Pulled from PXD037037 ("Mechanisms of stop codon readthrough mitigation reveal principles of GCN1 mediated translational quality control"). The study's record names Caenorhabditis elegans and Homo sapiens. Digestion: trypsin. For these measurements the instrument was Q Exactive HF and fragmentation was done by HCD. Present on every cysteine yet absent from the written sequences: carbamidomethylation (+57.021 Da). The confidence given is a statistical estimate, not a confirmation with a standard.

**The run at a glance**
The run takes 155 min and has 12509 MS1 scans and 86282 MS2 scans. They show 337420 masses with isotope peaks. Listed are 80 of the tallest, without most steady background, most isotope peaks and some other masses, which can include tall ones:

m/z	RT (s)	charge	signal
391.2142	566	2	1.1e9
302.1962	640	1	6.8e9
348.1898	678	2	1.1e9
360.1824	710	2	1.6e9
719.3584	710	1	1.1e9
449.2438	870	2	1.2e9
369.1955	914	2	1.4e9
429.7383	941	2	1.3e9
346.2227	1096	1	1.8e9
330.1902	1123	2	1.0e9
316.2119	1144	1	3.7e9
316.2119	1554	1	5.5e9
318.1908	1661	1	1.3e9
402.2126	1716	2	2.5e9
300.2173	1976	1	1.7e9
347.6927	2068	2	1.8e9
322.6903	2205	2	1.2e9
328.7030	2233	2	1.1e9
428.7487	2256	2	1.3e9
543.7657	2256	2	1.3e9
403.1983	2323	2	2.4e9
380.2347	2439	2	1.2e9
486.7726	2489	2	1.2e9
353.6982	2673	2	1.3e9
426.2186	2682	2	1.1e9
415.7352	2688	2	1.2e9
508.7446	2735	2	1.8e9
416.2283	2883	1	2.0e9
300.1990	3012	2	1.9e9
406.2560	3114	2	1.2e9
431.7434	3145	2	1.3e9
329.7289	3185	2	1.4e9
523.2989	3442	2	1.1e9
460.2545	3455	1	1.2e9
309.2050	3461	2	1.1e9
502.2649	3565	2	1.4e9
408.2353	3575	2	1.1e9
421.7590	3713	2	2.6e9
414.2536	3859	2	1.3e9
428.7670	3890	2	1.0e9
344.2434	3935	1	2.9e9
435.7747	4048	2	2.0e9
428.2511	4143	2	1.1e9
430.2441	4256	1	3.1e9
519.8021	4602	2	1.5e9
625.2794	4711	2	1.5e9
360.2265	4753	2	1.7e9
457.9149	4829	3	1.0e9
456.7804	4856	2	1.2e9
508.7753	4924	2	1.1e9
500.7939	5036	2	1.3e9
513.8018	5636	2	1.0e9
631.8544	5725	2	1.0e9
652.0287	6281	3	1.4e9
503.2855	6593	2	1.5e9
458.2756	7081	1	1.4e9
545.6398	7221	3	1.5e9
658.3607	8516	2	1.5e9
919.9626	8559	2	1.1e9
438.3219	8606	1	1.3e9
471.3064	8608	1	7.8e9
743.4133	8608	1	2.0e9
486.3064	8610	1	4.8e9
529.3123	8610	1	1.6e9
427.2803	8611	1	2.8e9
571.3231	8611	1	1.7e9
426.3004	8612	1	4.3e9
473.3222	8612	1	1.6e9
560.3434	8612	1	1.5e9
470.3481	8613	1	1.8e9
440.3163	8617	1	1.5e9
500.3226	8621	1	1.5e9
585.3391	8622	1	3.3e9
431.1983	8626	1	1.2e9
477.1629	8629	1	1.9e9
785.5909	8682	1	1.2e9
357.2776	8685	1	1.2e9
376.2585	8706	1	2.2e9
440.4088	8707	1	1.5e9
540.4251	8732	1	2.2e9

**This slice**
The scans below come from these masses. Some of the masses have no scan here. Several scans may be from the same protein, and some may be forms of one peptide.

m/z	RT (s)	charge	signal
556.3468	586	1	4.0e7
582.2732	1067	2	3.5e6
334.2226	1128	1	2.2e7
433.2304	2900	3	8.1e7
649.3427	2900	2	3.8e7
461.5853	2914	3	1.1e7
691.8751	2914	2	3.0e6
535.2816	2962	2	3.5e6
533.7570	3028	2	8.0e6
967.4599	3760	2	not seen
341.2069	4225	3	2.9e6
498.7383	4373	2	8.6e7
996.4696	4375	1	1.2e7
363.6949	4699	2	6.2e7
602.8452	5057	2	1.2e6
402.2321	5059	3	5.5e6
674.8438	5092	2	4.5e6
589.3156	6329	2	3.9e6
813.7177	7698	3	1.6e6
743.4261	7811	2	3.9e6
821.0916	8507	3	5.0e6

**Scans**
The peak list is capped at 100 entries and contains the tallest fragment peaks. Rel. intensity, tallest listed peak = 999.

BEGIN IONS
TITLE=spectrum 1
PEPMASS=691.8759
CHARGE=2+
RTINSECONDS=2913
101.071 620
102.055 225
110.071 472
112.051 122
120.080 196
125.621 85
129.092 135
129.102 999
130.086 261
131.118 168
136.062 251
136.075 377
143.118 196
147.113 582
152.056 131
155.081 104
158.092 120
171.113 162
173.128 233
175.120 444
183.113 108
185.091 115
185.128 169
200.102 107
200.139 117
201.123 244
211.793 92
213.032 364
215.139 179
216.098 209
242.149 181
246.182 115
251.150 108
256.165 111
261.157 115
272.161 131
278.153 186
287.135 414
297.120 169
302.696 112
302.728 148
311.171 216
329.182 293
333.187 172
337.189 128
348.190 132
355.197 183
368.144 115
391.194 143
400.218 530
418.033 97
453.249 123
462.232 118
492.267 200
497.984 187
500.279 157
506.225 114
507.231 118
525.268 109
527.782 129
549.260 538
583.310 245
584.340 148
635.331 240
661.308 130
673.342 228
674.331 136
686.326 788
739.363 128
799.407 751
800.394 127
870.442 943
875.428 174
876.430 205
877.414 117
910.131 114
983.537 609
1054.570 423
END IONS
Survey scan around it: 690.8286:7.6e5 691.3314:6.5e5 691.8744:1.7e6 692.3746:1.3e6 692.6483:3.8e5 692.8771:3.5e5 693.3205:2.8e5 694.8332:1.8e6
What it could be:
1. LSQALALHSESAR [99%]
Protein: Ufm1-specific protease (odr-8, Q94218)
Peak labels:
mz,ion
175.120,y_1 +R
333.187,y_3 +SA
462.232,y_4 +E
549.260,y_5 +S
686.326,y_6 +H
799.407,y_7 +L
870.442,y_8 +A
983.537,y_9 +L
492.267,y_9 2+
1054.570,y_10 +A
527.782,y_10 2+
635.331,y_12 2+ +SQ
201.123,b_2 +LS
329.182,b_3 +Q
400.218,b_4 +A
584.340,b_6 +LA
158.092,y_1-NH3
391.194,y_7-H2O 2+
583.310,y_11-NH3 2+
183.113,b_2-H2O
311.171,b_3-H2O
173.128,a_2
185.128,internal-AL
200.102,internal-QA
216.098,internal-SQ
251.150,internal-LH
256.165,internal-ALA
287.135,internal-SQA
101.071,imm Q
102.055,imm E
110.071,imm H

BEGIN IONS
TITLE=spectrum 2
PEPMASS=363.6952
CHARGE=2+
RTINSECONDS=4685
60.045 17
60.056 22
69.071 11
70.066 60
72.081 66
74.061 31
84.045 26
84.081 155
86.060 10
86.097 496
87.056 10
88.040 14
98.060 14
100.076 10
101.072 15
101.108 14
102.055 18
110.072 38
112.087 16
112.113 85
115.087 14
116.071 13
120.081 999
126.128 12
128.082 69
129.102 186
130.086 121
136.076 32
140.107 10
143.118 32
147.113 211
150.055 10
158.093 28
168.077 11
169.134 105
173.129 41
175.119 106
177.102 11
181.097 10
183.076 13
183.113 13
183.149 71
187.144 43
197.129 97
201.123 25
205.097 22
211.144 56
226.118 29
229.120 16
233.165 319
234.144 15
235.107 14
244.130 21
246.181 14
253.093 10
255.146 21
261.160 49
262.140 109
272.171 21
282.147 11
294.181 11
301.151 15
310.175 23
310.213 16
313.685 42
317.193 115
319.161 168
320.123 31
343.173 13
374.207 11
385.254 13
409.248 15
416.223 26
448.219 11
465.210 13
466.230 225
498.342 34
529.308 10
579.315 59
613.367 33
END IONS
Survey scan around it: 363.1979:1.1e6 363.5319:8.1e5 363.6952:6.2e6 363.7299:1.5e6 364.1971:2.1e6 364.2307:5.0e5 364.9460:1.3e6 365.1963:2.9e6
What it could be: unassigned

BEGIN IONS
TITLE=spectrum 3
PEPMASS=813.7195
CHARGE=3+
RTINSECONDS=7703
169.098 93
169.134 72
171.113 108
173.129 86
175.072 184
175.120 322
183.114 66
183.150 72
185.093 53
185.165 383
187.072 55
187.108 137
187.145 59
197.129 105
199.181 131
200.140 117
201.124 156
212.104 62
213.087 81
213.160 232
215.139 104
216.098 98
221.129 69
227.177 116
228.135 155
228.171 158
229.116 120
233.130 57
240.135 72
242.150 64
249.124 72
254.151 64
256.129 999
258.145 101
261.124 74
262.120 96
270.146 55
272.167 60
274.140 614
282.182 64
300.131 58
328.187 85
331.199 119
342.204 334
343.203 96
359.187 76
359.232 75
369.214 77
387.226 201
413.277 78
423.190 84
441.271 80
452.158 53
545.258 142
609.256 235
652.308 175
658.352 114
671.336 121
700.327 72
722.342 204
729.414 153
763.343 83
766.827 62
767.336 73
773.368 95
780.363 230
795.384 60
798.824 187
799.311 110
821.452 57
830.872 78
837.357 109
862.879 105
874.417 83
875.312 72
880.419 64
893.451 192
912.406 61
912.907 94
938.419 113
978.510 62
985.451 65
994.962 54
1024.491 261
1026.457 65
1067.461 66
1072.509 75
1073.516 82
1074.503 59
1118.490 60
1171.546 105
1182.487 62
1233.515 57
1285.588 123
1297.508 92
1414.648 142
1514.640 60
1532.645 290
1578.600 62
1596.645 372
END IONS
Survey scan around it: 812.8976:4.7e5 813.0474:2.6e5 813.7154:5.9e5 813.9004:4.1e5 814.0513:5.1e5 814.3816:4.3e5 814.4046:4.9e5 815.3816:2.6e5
What it could be: none found
Some peaks fit a peptide that may have been co-isolated: VIENFMIQGGDFTR, 2+, precursor 813.90. Ions: y_1 175.120, b_2 213.160, b_3 342.204, y_6 652.308, y_7 780.363, y_8 893.451, y_9 1024.491, y_12 1414.648

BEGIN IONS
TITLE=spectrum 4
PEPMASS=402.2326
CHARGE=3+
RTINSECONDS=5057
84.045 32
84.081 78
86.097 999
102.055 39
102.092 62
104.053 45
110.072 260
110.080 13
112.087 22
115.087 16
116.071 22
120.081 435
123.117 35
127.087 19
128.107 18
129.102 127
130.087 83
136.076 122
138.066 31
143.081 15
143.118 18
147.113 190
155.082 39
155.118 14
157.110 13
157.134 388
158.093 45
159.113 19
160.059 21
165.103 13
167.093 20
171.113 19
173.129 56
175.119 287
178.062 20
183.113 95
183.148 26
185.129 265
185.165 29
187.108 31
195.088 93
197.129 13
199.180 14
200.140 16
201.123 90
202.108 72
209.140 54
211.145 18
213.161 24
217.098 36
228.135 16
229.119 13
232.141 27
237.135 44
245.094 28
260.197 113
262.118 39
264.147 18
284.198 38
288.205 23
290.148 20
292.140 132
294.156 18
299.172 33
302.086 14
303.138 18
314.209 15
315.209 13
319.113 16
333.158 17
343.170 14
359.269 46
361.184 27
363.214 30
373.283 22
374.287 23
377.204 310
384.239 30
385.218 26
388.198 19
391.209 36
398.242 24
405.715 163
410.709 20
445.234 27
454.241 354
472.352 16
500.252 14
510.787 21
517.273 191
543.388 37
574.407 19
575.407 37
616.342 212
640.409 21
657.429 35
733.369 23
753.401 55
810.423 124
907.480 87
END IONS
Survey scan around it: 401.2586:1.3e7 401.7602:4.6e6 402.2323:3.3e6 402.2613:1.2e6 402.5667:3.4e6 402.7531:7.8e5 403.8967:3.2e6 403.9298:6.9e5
What it could be:
1. LALPGHVNLDR [99%]
Protein: Farnesyl pyrophosphate synthase (fdps-1, O62336)
Peak labels:
mz,ion
175.119,y_1 +R
290.148,y_2 +D
517.273,y_4 +NL
616.342,y_5 +V
753.401,y_6 +H
377.204,y_6 2+
810.423,y_7 +G
405.715,y_7 2+
907.480,y_8 +P
454.241,y_8 2+
510.787,y_9 2+ +L
185.129,b_2 +LA
157.110,y_1-H2O
158.093,y_1-NH3
385.218,y_3-H2O
500.252,y_4-NH3
445.234,y_8-H2O 2+
157.134,a_2
127.087,internal-PG-CO
155.082,internal-PG
167.093,internal-GH-CO
183.148,internal-LP-CO
195.088,internal-GH
200.140,internal-NL-CO
201.123,internal-LD-CO
209.140,internal-HV-CO
211.145,internal-LP
228.135,internal-NL
229.119,internal-LD
237.135,internal-HV
292.140,internal-PGH
294.156,internal-GHV
391.209,internal-PGHV
86.097,imm L/I
110.072,imm H
112.087,imm R-NH3
Probably co-isolated: FNAIVLK, 2+, precursor 402.75. Ions: y_1 147.113, y_2 260.197, b_2 262.118, b_3 333.158, y_3 359.269, y_4 472.352, y_5 543.388, y_6 657.429

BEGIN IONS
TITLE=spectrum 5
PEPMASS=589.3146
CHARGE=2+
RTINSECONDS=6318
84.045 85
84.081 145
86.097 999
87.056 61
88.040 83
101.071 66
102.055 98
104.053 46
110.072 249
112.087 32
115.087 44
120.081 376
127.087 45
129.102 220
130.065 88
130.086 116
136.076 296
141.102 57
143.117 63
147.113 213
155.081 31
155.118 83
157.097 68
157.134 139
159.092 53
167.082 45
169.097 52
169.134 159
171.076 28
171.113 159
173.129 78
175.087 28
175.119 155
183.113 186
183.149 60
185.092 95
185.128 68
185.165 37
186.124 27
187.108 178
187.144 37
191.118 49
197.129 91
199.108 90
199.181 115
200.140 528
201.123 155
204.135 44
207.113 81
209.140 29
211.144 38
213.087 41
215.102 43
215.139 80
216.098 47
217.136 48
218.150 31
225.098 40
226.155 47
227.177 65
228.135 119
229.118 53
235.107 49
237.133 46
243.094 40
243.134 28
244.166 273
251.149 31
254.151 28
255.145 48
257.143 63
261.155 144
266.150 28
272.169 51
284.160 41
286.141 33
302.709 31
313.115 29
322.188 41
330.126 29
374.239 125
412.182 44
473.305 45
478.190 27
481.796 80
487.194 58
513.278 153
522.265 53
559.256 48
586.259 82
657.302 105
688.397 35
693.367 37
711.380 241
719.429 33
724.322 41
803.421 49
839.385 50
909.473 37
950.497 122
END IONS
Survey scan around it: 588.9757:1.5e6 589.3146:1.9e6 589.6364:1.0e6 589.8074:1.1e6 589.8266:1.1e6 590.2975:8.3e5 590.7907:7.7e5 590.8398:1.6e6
What it could be:
1. NLFDNTVIGGK [99%]
Protein: Farnesyl pyrophosphate synthase (fdps-1, O62336)
Peak labels:
mz,ion
147.113,y_1 +K
204.135,y_2 +G
261.155,y_3 +G
374.239,y_4 +I
473.305,y_5 +V
688.397,y_7 +NT
803.421,y_8 +D
950.497,y_9 +F
228.135,b_2 +NL
129.102,y_1-H2O
130.086,y_1-NH3
186.124,y_2-H2O
187.108,y_2-NH3
586.259,b_5-H2O
87.056,a_1
200.140,a_2
478.190,internal-FDNT
84.081,imm K-NH3
86.097,imm L/I
88.040,imm D
120.081,imm F

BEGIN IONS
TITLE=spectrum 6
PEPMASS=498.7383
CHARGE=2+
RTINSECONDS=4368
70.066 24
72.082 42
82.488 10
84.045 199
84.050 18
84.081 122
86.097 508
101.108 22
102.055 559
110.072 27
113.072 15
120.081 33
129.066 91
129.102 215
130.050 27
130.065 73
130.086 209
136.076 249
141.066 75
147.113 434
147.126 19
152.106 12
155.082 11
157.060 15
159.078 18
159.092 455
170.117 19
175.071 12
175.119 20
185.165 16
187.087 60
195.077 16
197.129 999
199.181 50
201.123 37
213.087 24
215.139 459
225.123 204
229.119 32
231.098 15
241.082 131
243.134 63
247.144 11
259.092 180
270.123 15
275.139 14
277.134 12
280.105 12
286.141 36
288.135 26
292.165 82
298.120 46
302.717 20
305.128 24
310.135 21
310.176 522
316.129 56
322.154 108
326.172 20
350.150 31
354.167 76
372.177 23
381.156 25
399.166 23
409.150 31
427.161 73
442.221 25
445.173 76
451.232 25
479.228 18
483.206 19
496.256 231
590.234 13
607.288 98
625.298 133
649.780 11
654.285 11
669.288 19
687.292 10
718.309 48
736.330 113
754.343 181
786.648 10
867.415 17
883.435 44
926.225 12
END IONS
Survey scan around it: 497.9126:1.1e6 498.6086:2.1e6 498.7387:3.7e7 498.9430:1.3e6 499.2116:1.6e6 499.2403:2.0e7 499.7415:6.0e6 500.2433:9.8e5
What it could be:
1. ELEEWYK [99%]
Protein: Clathrin light chain (clic-1, P90961)
Peak labels:
mz,ion
147.113,y_1 +K
310.176,y_2 +Y
496.256,y_3 +W
625.298,y_4 +E
754.343,y_5 +E
243.134,b_2 +EL
372.177,b_3 +E
687.292,b_5 +EW
129.102,y_1-H2O
130.086,y_1-NH3
292.165,y_2-H2O
479.228,y_3-NH3
607.288,y_4-H2O
736.330,y_5-H2O
225.123,b_2-H2O
354.167,b_3-H2O
483.206,b_4-H2O
669.288,b_5-H2O
102.055,a_1
215.139,a_2
231.098,internal-EE-CO
241.082,internal-EE-H2O
259.092,internal-EE
288.135,internal-EW-CO
298.120,internal-EW-H2O
316.129,internal-EW
322.154,internal-WY-CO
350.150,internal-WY
427.161,internal-EEW-H2O
445.173,internal-EEW
84.045,imm E-H2O
84.081,imm K-NH3
86.097,imm L/I
101.108,imm K
136.076,imm Y
159.092,imm W

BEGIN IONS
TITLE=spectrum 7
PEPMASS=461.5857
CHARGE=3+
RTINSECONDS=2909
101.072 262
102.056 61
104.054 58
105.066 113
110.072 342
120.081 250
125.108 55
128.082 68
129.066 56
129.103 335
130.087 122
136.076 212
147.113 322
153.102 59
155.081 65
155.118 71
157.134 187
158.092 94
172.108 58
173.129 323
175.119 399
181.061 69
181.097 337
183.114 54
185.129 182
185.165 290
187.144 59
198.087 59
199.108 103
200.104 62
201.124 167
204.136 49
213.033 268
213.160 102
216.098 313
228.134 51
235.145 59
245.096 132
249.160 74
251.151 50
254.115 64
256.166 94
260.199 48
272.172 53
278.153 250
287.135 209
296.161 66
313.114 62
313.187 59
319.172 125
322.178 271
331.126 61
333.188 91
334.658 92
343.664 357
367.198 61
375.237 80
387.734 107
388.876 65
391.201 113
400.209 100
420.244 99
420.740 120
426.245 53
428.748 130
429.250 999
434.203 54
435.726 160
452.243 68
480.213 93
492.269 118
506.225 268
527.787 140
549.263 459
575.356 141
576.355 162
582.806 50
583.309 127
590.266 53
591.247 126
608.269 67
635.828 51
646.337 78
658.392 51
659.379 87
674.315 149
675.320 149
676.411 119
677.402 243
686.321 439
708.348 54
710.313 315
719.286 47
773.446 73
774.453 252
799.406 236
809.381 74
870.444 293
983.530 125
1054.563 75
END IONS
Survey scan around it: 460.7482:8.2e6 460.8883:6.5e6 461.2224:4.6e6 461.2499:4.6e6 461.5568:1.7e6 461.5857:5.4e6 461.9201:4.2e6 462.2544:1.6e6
Same neutral mass as scan 1, in a different charge state and at about the same time. The peaks in common include scan 1's y_5, y_6, y_7, y_8, y_9, y_9 2+, y_10 and y_10 2+.
What it could be:
1. LSQALALHSESAR [99%]
Protein: Ufm1-specific protease (odr-8, Q94218)
Peak labels:
mz,ion
175.119,y_1 +R
333.188,y_3 +SA
549.263,y_5 +SE
686.321,y_6 +H
343.664,y_6 2+
799.406,y_7 +L
400.209,y_7 2+
870.444,y_8 +A
435.726,y_8 2+
983.530,y_9 +L
492.269,y_9 2+
1054.563,y_10 +A
527.787,y_10 2+
201.124,b_2 +LS
158.092,y_1-NH3
334.658,y_6-H2O 2+
391.201,y_7-H2O 2+
582.806,y_11-H2O 2+
183.114,b_2-H2O
173.129,a_2
256.166,internal-ALA
287.135,internal-SQA
313.187,internal-QAL
101.072,imm Q
102.056,imm E
110.072,imm H
Probably co-isolated: KFDDPAVQSDMK, 3+, precursor 460.89. Ions: y_1 147.113, y_2 278.153, y_4 480.213, b_4 506.225, y_5 608.269, b_6 674.315

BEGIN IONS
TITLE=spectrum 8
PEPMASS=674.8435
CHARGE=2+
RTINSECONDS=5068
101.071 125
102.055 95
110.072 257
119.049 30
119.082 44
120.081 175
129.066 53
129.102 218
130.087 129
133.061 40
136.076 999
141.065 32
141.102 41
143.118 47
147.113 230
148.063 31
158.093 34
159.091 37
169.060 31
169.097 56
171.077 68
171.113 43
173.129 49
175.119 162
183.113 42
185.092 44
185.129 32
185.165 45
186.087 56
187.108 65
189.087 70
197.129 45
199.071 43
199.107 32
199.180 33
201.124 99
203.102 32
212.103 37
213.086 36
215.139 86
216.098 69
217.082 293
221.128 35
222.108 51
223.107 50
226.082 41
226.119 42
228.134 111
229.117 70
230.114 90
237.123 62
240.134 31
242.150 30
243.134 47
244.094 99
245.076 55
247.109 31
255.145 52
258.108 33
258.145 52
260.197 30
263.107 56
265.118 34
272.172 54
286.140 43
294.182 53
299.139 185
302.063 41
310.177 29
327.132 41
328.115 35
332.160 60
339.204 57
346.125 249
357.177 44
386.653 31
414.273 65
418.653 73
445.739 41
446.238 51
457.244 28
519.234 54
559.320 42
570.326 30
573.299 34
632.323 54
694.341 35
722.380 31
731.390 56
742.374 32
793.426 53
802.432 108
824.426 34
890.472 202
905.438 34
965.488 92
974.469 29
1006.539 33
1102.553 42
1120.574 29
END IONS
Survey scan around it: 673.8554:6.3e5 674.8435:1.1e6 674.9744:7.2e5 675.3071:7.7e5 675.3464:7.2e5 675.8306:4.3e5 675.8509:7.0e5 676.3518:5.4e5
What it could be:
1. TDELPAYLQGNK [99%]
Protein: m7GpppN-mRNA hydrolase dcap-2 (dcap-2, O62255)
Peak labels:
mz,ion
147.113,y_1 +K
446.238,y_4 +QGN
559.320,y_5 +L
722.380,y_6 +Y
793.426,y_7 +A
890.472,y_8 +P
445.739,y_8 2+
217.082,b_2 +TD
346.125,b_3 +E
129.102,y_1-H2O
130.087,y_1-NH3
199.071,b_2-H2O
328.115,b_3-H2O
189.087,a_2
332.160,internal-PAY
101.071,imm Q
102.055,imm E
136.076,imm Y
Probably co-isolated: YYTYDNTHYAVISCPR, 3+, precursor 674.97. Ions: y_1 175.119, y_2 272.172, b_2 327.132, y_4 519.234, y_5 632.323, y_6 731.390, y_8 965.488, y_9 1102.553

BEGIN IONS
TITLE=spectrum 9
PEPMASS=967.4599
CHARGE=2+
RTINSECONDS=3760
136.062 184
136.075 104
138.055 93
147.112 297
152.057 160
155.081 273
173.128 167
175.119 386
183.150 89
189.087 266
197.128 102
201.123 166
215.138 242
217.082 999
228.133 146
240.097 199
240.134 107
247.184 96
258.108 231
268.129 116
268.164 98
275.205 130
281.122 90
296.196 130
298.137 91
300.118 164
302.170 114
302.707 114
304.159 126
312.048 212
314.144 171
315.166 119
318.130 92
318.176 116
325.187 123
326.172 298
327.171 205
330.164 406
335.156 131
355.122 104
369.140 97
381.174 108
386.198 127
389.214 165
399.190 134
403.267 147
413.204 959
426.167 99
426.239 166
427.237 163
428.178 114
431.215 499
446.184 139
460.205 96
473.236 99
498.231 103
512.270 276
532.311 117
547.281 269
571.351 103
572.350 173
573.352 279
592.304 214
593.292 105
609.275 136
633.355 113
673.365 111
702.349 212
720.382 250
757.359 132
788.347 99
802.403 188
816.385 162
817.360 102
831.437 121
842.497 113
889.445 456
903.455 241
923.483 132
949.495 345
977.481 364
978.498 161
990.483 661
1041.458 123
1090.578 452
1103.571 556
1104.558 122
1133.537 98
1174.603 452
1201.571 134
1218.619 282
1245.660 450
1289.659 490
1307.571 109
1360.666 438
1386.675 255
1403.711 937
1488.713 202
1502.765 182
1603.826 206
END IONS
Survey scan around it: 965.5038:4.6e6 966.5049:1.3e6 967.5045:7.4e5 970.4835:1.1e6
What it could be:
1. STEQQDAALTSEQQIER [99%]
Protein: J domain-containing protein (dnj-30, Q95Y44)
Peak labels:
mz,ion
175.119,y_1 +R
304.159,y_2 +E
673.365,y_5 +QQI
802.403,y_6 +E
889.445,y_7 +S
990.483,y_8 +T
1103.571,y_9 +L
1174.603,y_10 +A
1245.660,y_11 +A
1360.666,y_12 +D
1488.713,y_13 +Q
189.087,b_2 +ST
318.130,b_3 +E
446.184,b_4 +Q
300.118,b_3-H2O
428.178,b_4-H2O
258.108,internal-DAA
302.170,internal-LTS
431.215,internal-LTSE

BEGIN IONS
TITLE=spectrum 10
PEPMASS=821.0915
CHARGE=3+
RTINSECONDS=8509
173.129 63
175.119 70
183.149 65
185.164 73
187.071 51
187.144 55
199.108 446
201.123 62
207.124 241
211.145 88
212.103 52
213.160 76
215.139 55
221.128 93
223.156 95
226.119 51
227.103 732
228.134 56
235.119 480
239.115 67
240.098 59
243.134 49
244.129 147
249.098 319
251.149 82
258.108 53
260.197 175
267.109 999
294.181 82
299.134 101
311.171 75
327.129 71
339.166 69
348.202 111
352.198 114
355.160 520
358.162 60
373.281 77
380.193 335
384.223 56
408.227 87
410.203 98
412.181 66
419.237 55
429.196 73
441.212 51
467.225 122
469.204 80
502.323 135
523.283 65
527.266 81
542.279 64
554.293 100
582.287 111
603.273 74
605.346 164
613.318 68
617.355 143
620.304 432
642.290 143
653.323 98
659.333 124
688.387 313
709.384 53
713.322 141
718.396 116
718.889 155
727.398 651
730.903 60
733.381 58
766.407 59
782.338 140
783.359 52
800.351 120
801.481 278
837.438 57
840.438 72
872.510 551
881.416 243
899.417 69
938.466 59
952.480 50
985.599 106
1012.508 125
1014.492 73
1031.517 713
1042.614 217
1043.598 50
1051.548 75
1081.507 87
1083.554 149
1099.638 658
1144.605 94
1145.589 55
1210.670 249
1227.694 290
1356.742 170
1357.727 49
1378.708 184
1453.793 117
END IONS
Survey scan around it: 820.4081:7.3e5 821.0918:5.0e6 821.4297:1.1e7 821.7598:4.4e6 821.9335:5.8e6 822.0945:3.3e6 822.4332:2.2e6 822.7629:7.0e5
What it could be:
1. [Acetyl]-SHIFDASVLAPHIPSNLPDNFK [99%]
Protein: Glucosamine 6-phosphate N-acetyltransferase (gna-1, Q17427)
Peak labels:
mz,ion
294.181,y_2 +FK
408.227,y_3 +N
620.304,y_5 +PD
733.381,y_6 +L
1031.517,y_9 +PSN
1144.605,y_10 +I
1378.708,y_12 +PH
267.109,b_2 +[Acetyl]-SH
380.193,b_3 +I
527.266,b_4 +F
642.290,b_5 +D
713.322,b_6 +A
800.351,b_7 +S
899.417,b_8 +V
1012.508,b_9 +L
1083.554,b_10 +A
542.279,b_10 2+
659.333,b_12 2+ +PH
603.273,y_5-NH3
1014.492,y_9-NH3
249.098,b_2-H2O
782.338,b_7-H2O
881.416,b_8-H2O
441.212,b_8-H2O 2+
239.115,a_2
352.198,a_3
299.134,internal-PSN
327.129,internal-PDN
348.202,internal-PHI

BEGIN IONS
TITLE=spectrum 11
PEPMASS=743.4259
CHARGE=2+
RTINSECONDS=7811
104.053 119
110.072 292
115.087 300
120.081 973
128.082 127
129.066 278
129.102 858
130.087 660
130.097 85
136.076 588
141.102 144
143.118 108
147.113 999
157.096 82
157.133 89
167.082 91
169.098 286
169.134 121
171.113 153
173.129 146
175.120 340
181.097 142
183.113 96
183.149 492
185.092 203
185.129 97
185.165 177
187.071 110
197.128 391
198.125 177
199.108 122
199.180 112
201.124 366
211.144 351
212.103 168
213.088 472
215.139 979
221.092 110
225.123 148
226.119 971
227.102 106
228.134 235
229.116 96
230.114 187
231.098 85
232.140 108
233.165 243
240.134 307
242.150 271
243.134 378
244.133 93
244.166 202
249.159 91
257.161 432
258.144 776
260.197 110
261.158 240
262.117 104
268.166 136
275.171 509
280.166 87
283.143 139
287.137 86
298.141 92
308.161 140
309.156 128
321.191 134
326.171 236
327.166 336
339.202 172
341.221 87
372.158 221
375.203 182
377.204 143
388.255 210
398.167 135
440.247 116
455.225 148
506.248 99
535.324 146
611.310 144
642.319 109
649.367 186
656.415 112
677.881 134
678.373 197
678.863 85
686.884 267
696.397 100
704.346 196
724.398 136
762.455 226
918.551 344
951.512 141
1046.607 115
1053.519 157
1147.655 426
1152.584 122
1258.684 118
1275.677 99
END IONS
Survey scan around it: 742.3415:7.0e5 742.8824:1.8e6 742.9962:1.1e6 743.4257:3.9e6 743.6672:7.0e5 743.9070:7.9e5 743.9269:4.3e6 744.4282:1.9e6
What it could be:
1. LPQTQGVLNFIQK [99%]
Protein: Uncharacterized protein C18H9.6 (C18H9.6, Q09238)
Peak labels:
mz,ion
147.113,y_1 +K
275.171,y_2 +Q
388.255,y_3 +I
535.324,y_4 +F
649.367,y_5 +N
762.455,y_6 +L
1046.607,y_9 +QGV
1147.655,y_10 +T
686.884,y_12 2+ +PQ
211.144,b_2 +LP
339.202,b_3 +Q
440.247,b_4 +T
724.398,b_7 +QGV
129.102,y_1-H2O
130.087,y_1-NH3
257.161,y_2-H2O
258.144,y_2-NH3
1258.684,y_11-NH3
677.881,y_12-H2O 2+
678.373,y_12-NH3 2+
321.191,b_3-H2O
183.149,a_2
287.137,internal-TQG
309.156,internal-PQT-H2O
327.166,internal-PQT
375.203,internal-LNF
455.225,internal-PQTQ
611.310,internal-PQTQGV
120.081,imm F

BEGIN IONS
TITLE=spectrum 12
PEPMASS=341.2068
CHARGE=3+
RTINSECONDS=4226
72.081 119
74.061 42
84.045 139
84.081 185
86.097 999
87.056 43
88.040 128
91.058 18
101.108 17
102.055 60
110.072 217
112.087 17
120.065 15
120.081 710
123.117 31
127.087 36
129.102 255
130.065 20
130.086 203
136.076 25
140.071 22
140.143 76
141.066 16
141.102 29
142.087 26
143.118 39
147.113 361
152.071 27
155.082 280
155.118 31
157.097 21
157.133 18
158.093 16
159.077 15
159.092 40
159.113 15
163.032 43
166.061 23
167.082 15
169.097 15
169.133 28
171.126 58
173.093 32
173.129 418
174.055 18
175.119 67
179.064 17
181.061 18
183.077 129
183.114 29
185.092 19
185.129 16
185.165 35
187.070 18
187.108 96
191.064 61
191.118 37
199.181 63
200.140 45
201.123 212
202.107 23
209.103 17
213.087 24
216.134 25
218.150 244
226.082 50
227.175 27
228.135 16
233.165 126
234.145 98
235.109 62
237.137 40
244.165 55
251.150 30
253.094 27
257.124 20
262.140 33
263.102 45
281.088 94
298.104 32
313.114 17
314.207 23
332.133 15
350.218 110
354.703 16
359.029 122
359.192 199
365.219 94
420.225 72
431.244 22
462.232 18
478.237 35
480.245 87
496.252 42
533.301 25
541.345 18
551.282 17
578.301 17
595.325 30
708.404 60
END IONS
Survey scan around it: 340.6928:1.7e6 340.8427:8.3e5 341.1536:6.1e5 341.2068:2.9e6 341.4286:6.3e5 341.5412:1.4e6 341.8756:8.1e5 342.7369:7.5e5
What it could be:
1. LSLLVHPDK [90%]
2. LSILVHPDK [5%]
Protein: J domain-containing protein (dnj-30, Q95Y44)
Peak labels (best match):
mz,ion
147.113,y_1 +K
74.061,y_1 2+
262.140,y_2 +D
359.192,y_3 +P
496.252,y_4 +H
595.325,y_5 +V
708.404,y_6 +L
354.703,y_6 2+
201.123,b_2 +LS
314.207,b_3 +L
129.102,y_1-H2O
130.086,y_1-NH3
478.237,y_4-H2O
183.114,b_2-H2O
173.129,a_2
350.218,internal-LVH
72.081,imm V
84.081,imm K-NH3
86.097,imm L/I
88.040,imm D
101.108,imm K
110.072,imm H

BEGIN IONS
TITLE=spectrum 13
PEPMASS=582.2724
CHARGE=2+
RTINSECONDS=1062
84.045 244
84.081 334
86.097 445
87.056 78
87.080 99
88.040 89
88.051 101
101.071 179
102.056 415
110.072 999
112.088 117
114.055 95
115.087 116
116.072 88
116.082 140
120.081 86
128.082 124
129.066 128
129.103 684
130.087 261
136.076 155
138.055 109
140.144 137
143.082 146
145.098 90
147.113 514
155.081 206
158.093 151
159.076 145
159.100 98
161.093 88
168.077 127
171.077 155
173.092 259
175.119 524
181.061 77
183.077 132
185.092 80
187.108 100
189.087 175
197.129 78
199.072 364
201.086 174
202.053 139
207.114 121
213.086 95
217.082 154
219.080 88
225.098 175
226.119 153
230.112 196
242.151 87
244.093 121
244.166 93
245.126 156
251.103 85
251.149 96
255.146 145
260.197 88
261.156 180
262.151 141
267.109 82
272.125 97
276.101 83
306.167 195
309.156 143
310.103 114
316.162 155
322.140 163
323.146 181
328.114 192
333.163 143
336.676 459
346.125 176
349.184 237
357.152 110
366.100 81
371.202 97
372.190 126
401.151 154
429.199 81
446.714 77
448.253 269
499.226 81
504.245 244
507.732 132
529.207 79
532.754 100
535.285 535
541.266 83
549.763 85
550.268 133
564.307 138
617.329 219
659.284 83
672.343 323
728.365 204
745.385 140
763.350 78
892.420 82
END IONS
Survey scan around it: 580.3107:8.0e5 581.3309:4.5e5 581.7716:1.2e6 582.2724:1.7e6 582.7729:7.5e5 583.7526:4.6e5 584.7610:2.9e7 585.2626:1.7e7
What it could be:
1. EAAM[Oxidation]QLDQNK [99%]
Protein: Activating signal cointegrator 1 complex subunit 3 (CELE_Y54E2A.4, Q9XWI1)
Peak labels:
mz,ion
147.113,y_1 +K
261.156,y_2 +N
504.245,y_4 +DQ
617.329,y_5 +L
745.385,y_6 +Q
892.420,y_7 +M[Oxidation]
446.714,y_7 2+
201.086,b_2 +EA
272.125,b_3 +A
129.103,y_1-H2O
130.087,y_1-NH3
371.202,y_3-H2O
372.190,y_3-NH3
728.365,y_6-NH3
183.077,b_2-H2O
401.151,b_4-H2O
529.207,b_5-H2O
102.056,a_1
173.092,a_2
84.045,imm E-H2O
84.081,imm K-NH3
86.097,imm L/I
87.056,imm N
88.040,imm D
101.071,imm Q

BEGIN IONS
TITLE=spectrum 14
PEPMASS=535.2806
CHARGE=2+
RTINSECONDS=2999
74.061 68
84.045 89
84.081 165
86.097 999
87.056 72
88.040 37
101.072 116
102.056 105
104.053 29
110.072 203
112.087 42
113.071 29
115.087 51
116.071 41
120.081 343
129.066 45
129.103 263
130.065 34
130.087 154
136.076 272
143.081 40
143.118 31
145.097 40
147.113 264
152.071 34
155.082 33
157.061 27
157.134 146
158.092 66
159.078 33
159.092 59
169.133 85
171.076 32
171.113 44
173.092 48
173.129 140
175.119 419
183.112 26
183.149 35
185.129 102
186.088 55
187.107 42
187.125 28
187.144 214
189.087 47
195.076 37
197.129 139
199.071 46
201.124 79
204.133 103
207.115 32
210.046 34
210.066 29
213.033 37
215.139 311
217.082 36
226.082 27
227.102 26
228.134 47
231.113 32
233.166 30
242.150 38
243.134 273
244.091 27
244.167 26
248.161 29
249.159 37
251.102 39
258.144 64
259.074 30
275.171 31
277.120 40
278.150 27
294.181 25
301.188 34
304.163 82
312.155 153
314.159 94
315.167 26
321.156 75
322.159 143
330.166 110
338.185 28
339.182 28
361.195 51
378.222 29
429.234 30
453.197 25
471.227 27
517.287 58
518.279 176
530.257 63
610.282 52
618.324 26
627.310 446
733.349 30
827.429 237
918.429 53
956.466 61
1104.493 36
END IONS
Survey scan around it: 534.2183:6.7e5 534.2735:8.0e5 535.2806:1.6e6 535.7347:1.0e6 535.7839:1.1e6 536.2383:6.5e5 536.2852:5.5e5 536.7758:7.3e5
What it could be:
1. IESLPPEER [99%]
Protein: Cardiolipin synthase (CMP-forming) (crls-1, O01916)
Peak labels:
mz,ion
175.119,y_1 +R
304.163,y_2 +E
530.257,y_4 +PE
627.310,y_5 +P
314.159,y_5 2+
827.429,y_7 +SL
956.466,y_8 +E
243.134,b_2 +IE
330.166,b_3 +S
158.092,y_1-NH3
610.282,y_5-NH3
312.155,b_3-H2O
215.139,a_2
453.197,internal-PPEE
84.045,imm E-H2O
86.097,imm L/I
102.056,imm E
112.087,imm R-NH3

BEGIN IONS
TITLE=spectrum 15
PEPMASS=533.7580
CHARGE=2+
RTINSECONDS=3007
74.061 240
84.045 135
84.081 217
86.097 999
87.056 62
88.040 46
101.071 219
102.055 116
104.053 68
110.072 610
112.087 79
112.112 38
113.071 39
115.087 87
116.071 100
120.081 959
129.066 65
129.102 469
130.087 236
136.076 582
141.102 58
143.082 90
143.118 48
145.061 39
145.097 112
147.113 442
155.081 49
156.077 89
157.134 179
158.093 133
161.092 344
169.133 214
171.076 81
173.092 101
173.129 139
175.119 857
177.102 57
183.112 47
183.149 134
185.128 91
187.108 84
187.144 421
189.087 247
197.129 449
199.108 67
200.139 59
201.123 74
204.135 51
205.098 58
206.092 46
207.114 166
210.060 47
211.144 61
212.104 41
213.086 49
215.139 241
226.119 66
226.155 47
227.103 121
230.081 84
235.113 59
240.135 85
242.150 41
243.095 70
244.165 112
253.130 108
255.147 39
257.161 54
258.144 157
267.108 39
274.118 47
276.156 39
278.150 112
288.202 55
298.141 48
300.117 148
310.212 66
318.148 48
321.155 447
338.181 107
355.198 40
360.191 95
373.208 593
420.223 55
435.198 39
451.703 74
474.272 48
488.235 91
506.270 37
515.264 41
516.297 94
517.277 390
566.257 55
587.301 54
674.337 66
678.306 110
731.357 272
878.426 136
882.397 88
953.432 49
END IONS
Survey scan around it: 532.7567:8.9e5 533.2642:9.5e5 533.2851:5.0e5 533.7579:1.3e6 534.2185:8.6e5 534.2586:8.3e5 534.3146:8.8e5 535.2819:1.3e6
What it could be:
1. TSFGSVDPEK [99%]
Protein: Farnesyl pyrophosphate synthase (fdps-1, O62336)
Peak labels:
mz,ion
147.113,y_1 +K
276.156,y_2 +E
373.208,y_3 +P
488.235,y_4 +D
587.301,y_5 +V
674.337,y_6 +S
731.357,y_7 +G
878.426,y_8 +F
189.087,b_2 +TS
129.102,y_1-H2O
130.087,y_1-NH3
258.144,y_2-H2O
355.198,y_3-H2O
171.076,b_2-H2O
318.148,b_3-H2O
74.061,a_1
161.092,a_2
84.045,imm E-H2O
84.081,imm K-NH3
88.040,imm D
102.055,imm E
120.081,imm F

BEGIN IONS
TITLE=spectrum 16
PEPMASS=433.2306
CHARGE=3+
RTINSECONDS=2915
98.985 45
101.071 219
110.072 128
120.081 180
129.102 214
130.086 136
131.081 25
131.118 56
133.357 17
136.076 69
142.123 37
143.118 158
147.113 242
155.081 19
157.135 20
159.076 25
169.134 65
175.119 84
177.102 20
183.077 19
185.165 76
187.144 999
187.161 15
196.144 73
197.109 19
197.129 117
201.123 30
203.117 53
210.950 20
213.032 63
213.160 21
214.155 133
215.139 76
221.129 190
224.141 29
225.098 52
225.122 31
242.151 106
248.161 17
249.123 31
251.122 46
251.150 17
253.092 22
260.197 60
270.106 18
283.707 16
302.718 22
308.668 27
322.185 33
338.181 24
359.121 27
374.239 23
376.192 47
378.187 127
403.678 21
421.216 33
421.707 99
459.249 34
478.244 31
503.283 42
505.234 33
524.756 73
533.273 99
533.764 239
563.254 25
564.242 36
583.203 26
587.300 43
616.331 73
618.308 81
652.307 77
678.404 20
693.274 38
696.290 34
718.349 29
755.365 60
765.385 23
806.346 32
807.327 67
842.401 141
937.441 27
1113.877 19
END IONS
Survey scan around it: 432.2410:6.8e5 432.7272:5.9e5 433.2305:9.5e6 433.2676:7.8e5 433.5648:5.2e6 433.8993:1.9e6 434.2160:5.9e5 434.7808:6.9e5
What it could be:
1. TLQLSHDENLK [99%]
Protein: Clathrin light chain (clic-1, P90961)
Peak labels:
mz,ion
147.113,y_1 +K
260.197,y_2 +L
374.239,y_3 +N
503.283,y_4 +E
618.308,y_5 +D
755.365,y_6 +H
378.187,y_6 2+
842.401,y_7 +S
421.707,y_7 2+
478.244,y_8 2+ +L
215.139,b_2 +TL
129.102,y_1-H2O
130.086,y_1-NH3
533.273,y_9-H2O 2+
533.764,y_9-NH3 2+
197.129,b_2-H2O
187.144,a_2
201.123,internal-LS
214.155,internal-LQ-CO
225.098,internal-SH
242.151,internal-LQ
253.092,internal-HD
338.181,internal-LSH
359.121,internal-DEN
101.071,imm Q
110.072,imm H

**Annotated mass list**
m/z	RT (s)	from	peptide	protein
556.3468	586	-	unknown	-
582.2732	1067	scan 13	EAAM[Oxidation]QLDQNK	Activating signal cointegrator 1 complex subunit 3 (Q9XWI1)
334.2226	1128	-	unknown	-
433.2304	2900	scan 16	TLQLSHDENLK	clic-1
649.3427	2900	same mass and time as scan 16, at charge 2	TLQLSHDENLK	clic-1
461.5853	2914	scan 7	LSQALALHSESAR	odr-8
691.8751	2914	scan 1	LSQALALHSESAR	odr-8
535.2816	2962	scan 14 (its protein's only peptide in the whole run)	IESLPPEER	crls-1 (rests on one peptide)
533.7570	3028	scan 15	TSFGSVDPEK	fdps-1
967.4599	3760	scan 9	STEQQDAALTSEQQIER	dnj-30
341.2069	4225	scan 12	LSLLVHPDK	dnj-30
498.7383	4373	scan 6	ELEEWYK	clic-1
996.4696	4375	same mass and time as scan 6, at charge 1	ELEEWYK	clic-1
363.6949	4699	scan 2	unknown	-
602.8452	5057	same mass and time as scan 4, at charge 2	LALPGHVNLDR	fdps-1
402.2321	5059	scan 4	LALPGHVNLDR	fdps-1
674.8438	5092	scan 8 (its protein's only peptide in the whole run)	TDELPAYLQGNK	dcap-2 (rests on one peptide)
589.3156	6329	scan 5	NLFDNTVIGGK	fdps-1
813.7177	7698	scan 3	unknown	-
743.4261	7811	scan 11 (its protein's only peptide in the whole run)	LPQTQGVLNFIQK	C18H9.6 (rests on one peptide)
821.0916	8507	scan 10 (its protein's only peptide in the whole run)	[Acetyl]-SHIFDASVLAPHIPSNLPDNFK	gna-1 (rests on one peptide)

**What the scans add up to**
- Scans 4, 5 and 15: 3 peptides of Farnesyl pyrophosphate synthase (fdps-1, O62336). These scans cover residues 43-53, 141-151 and 285-294 of its 352 residues.
- Scans 6 and 16: 2 peptides of Clathrin light chain (clic-1, P90961). These scans cover residues 153-159 and 164-174 of its 226 residues.
- Scans 9 and 12: 2 peptides of J domain-containing protein (dnj-30, Q95Y44). These scans cover residues 13-29 and 64-72 of its 238 residues.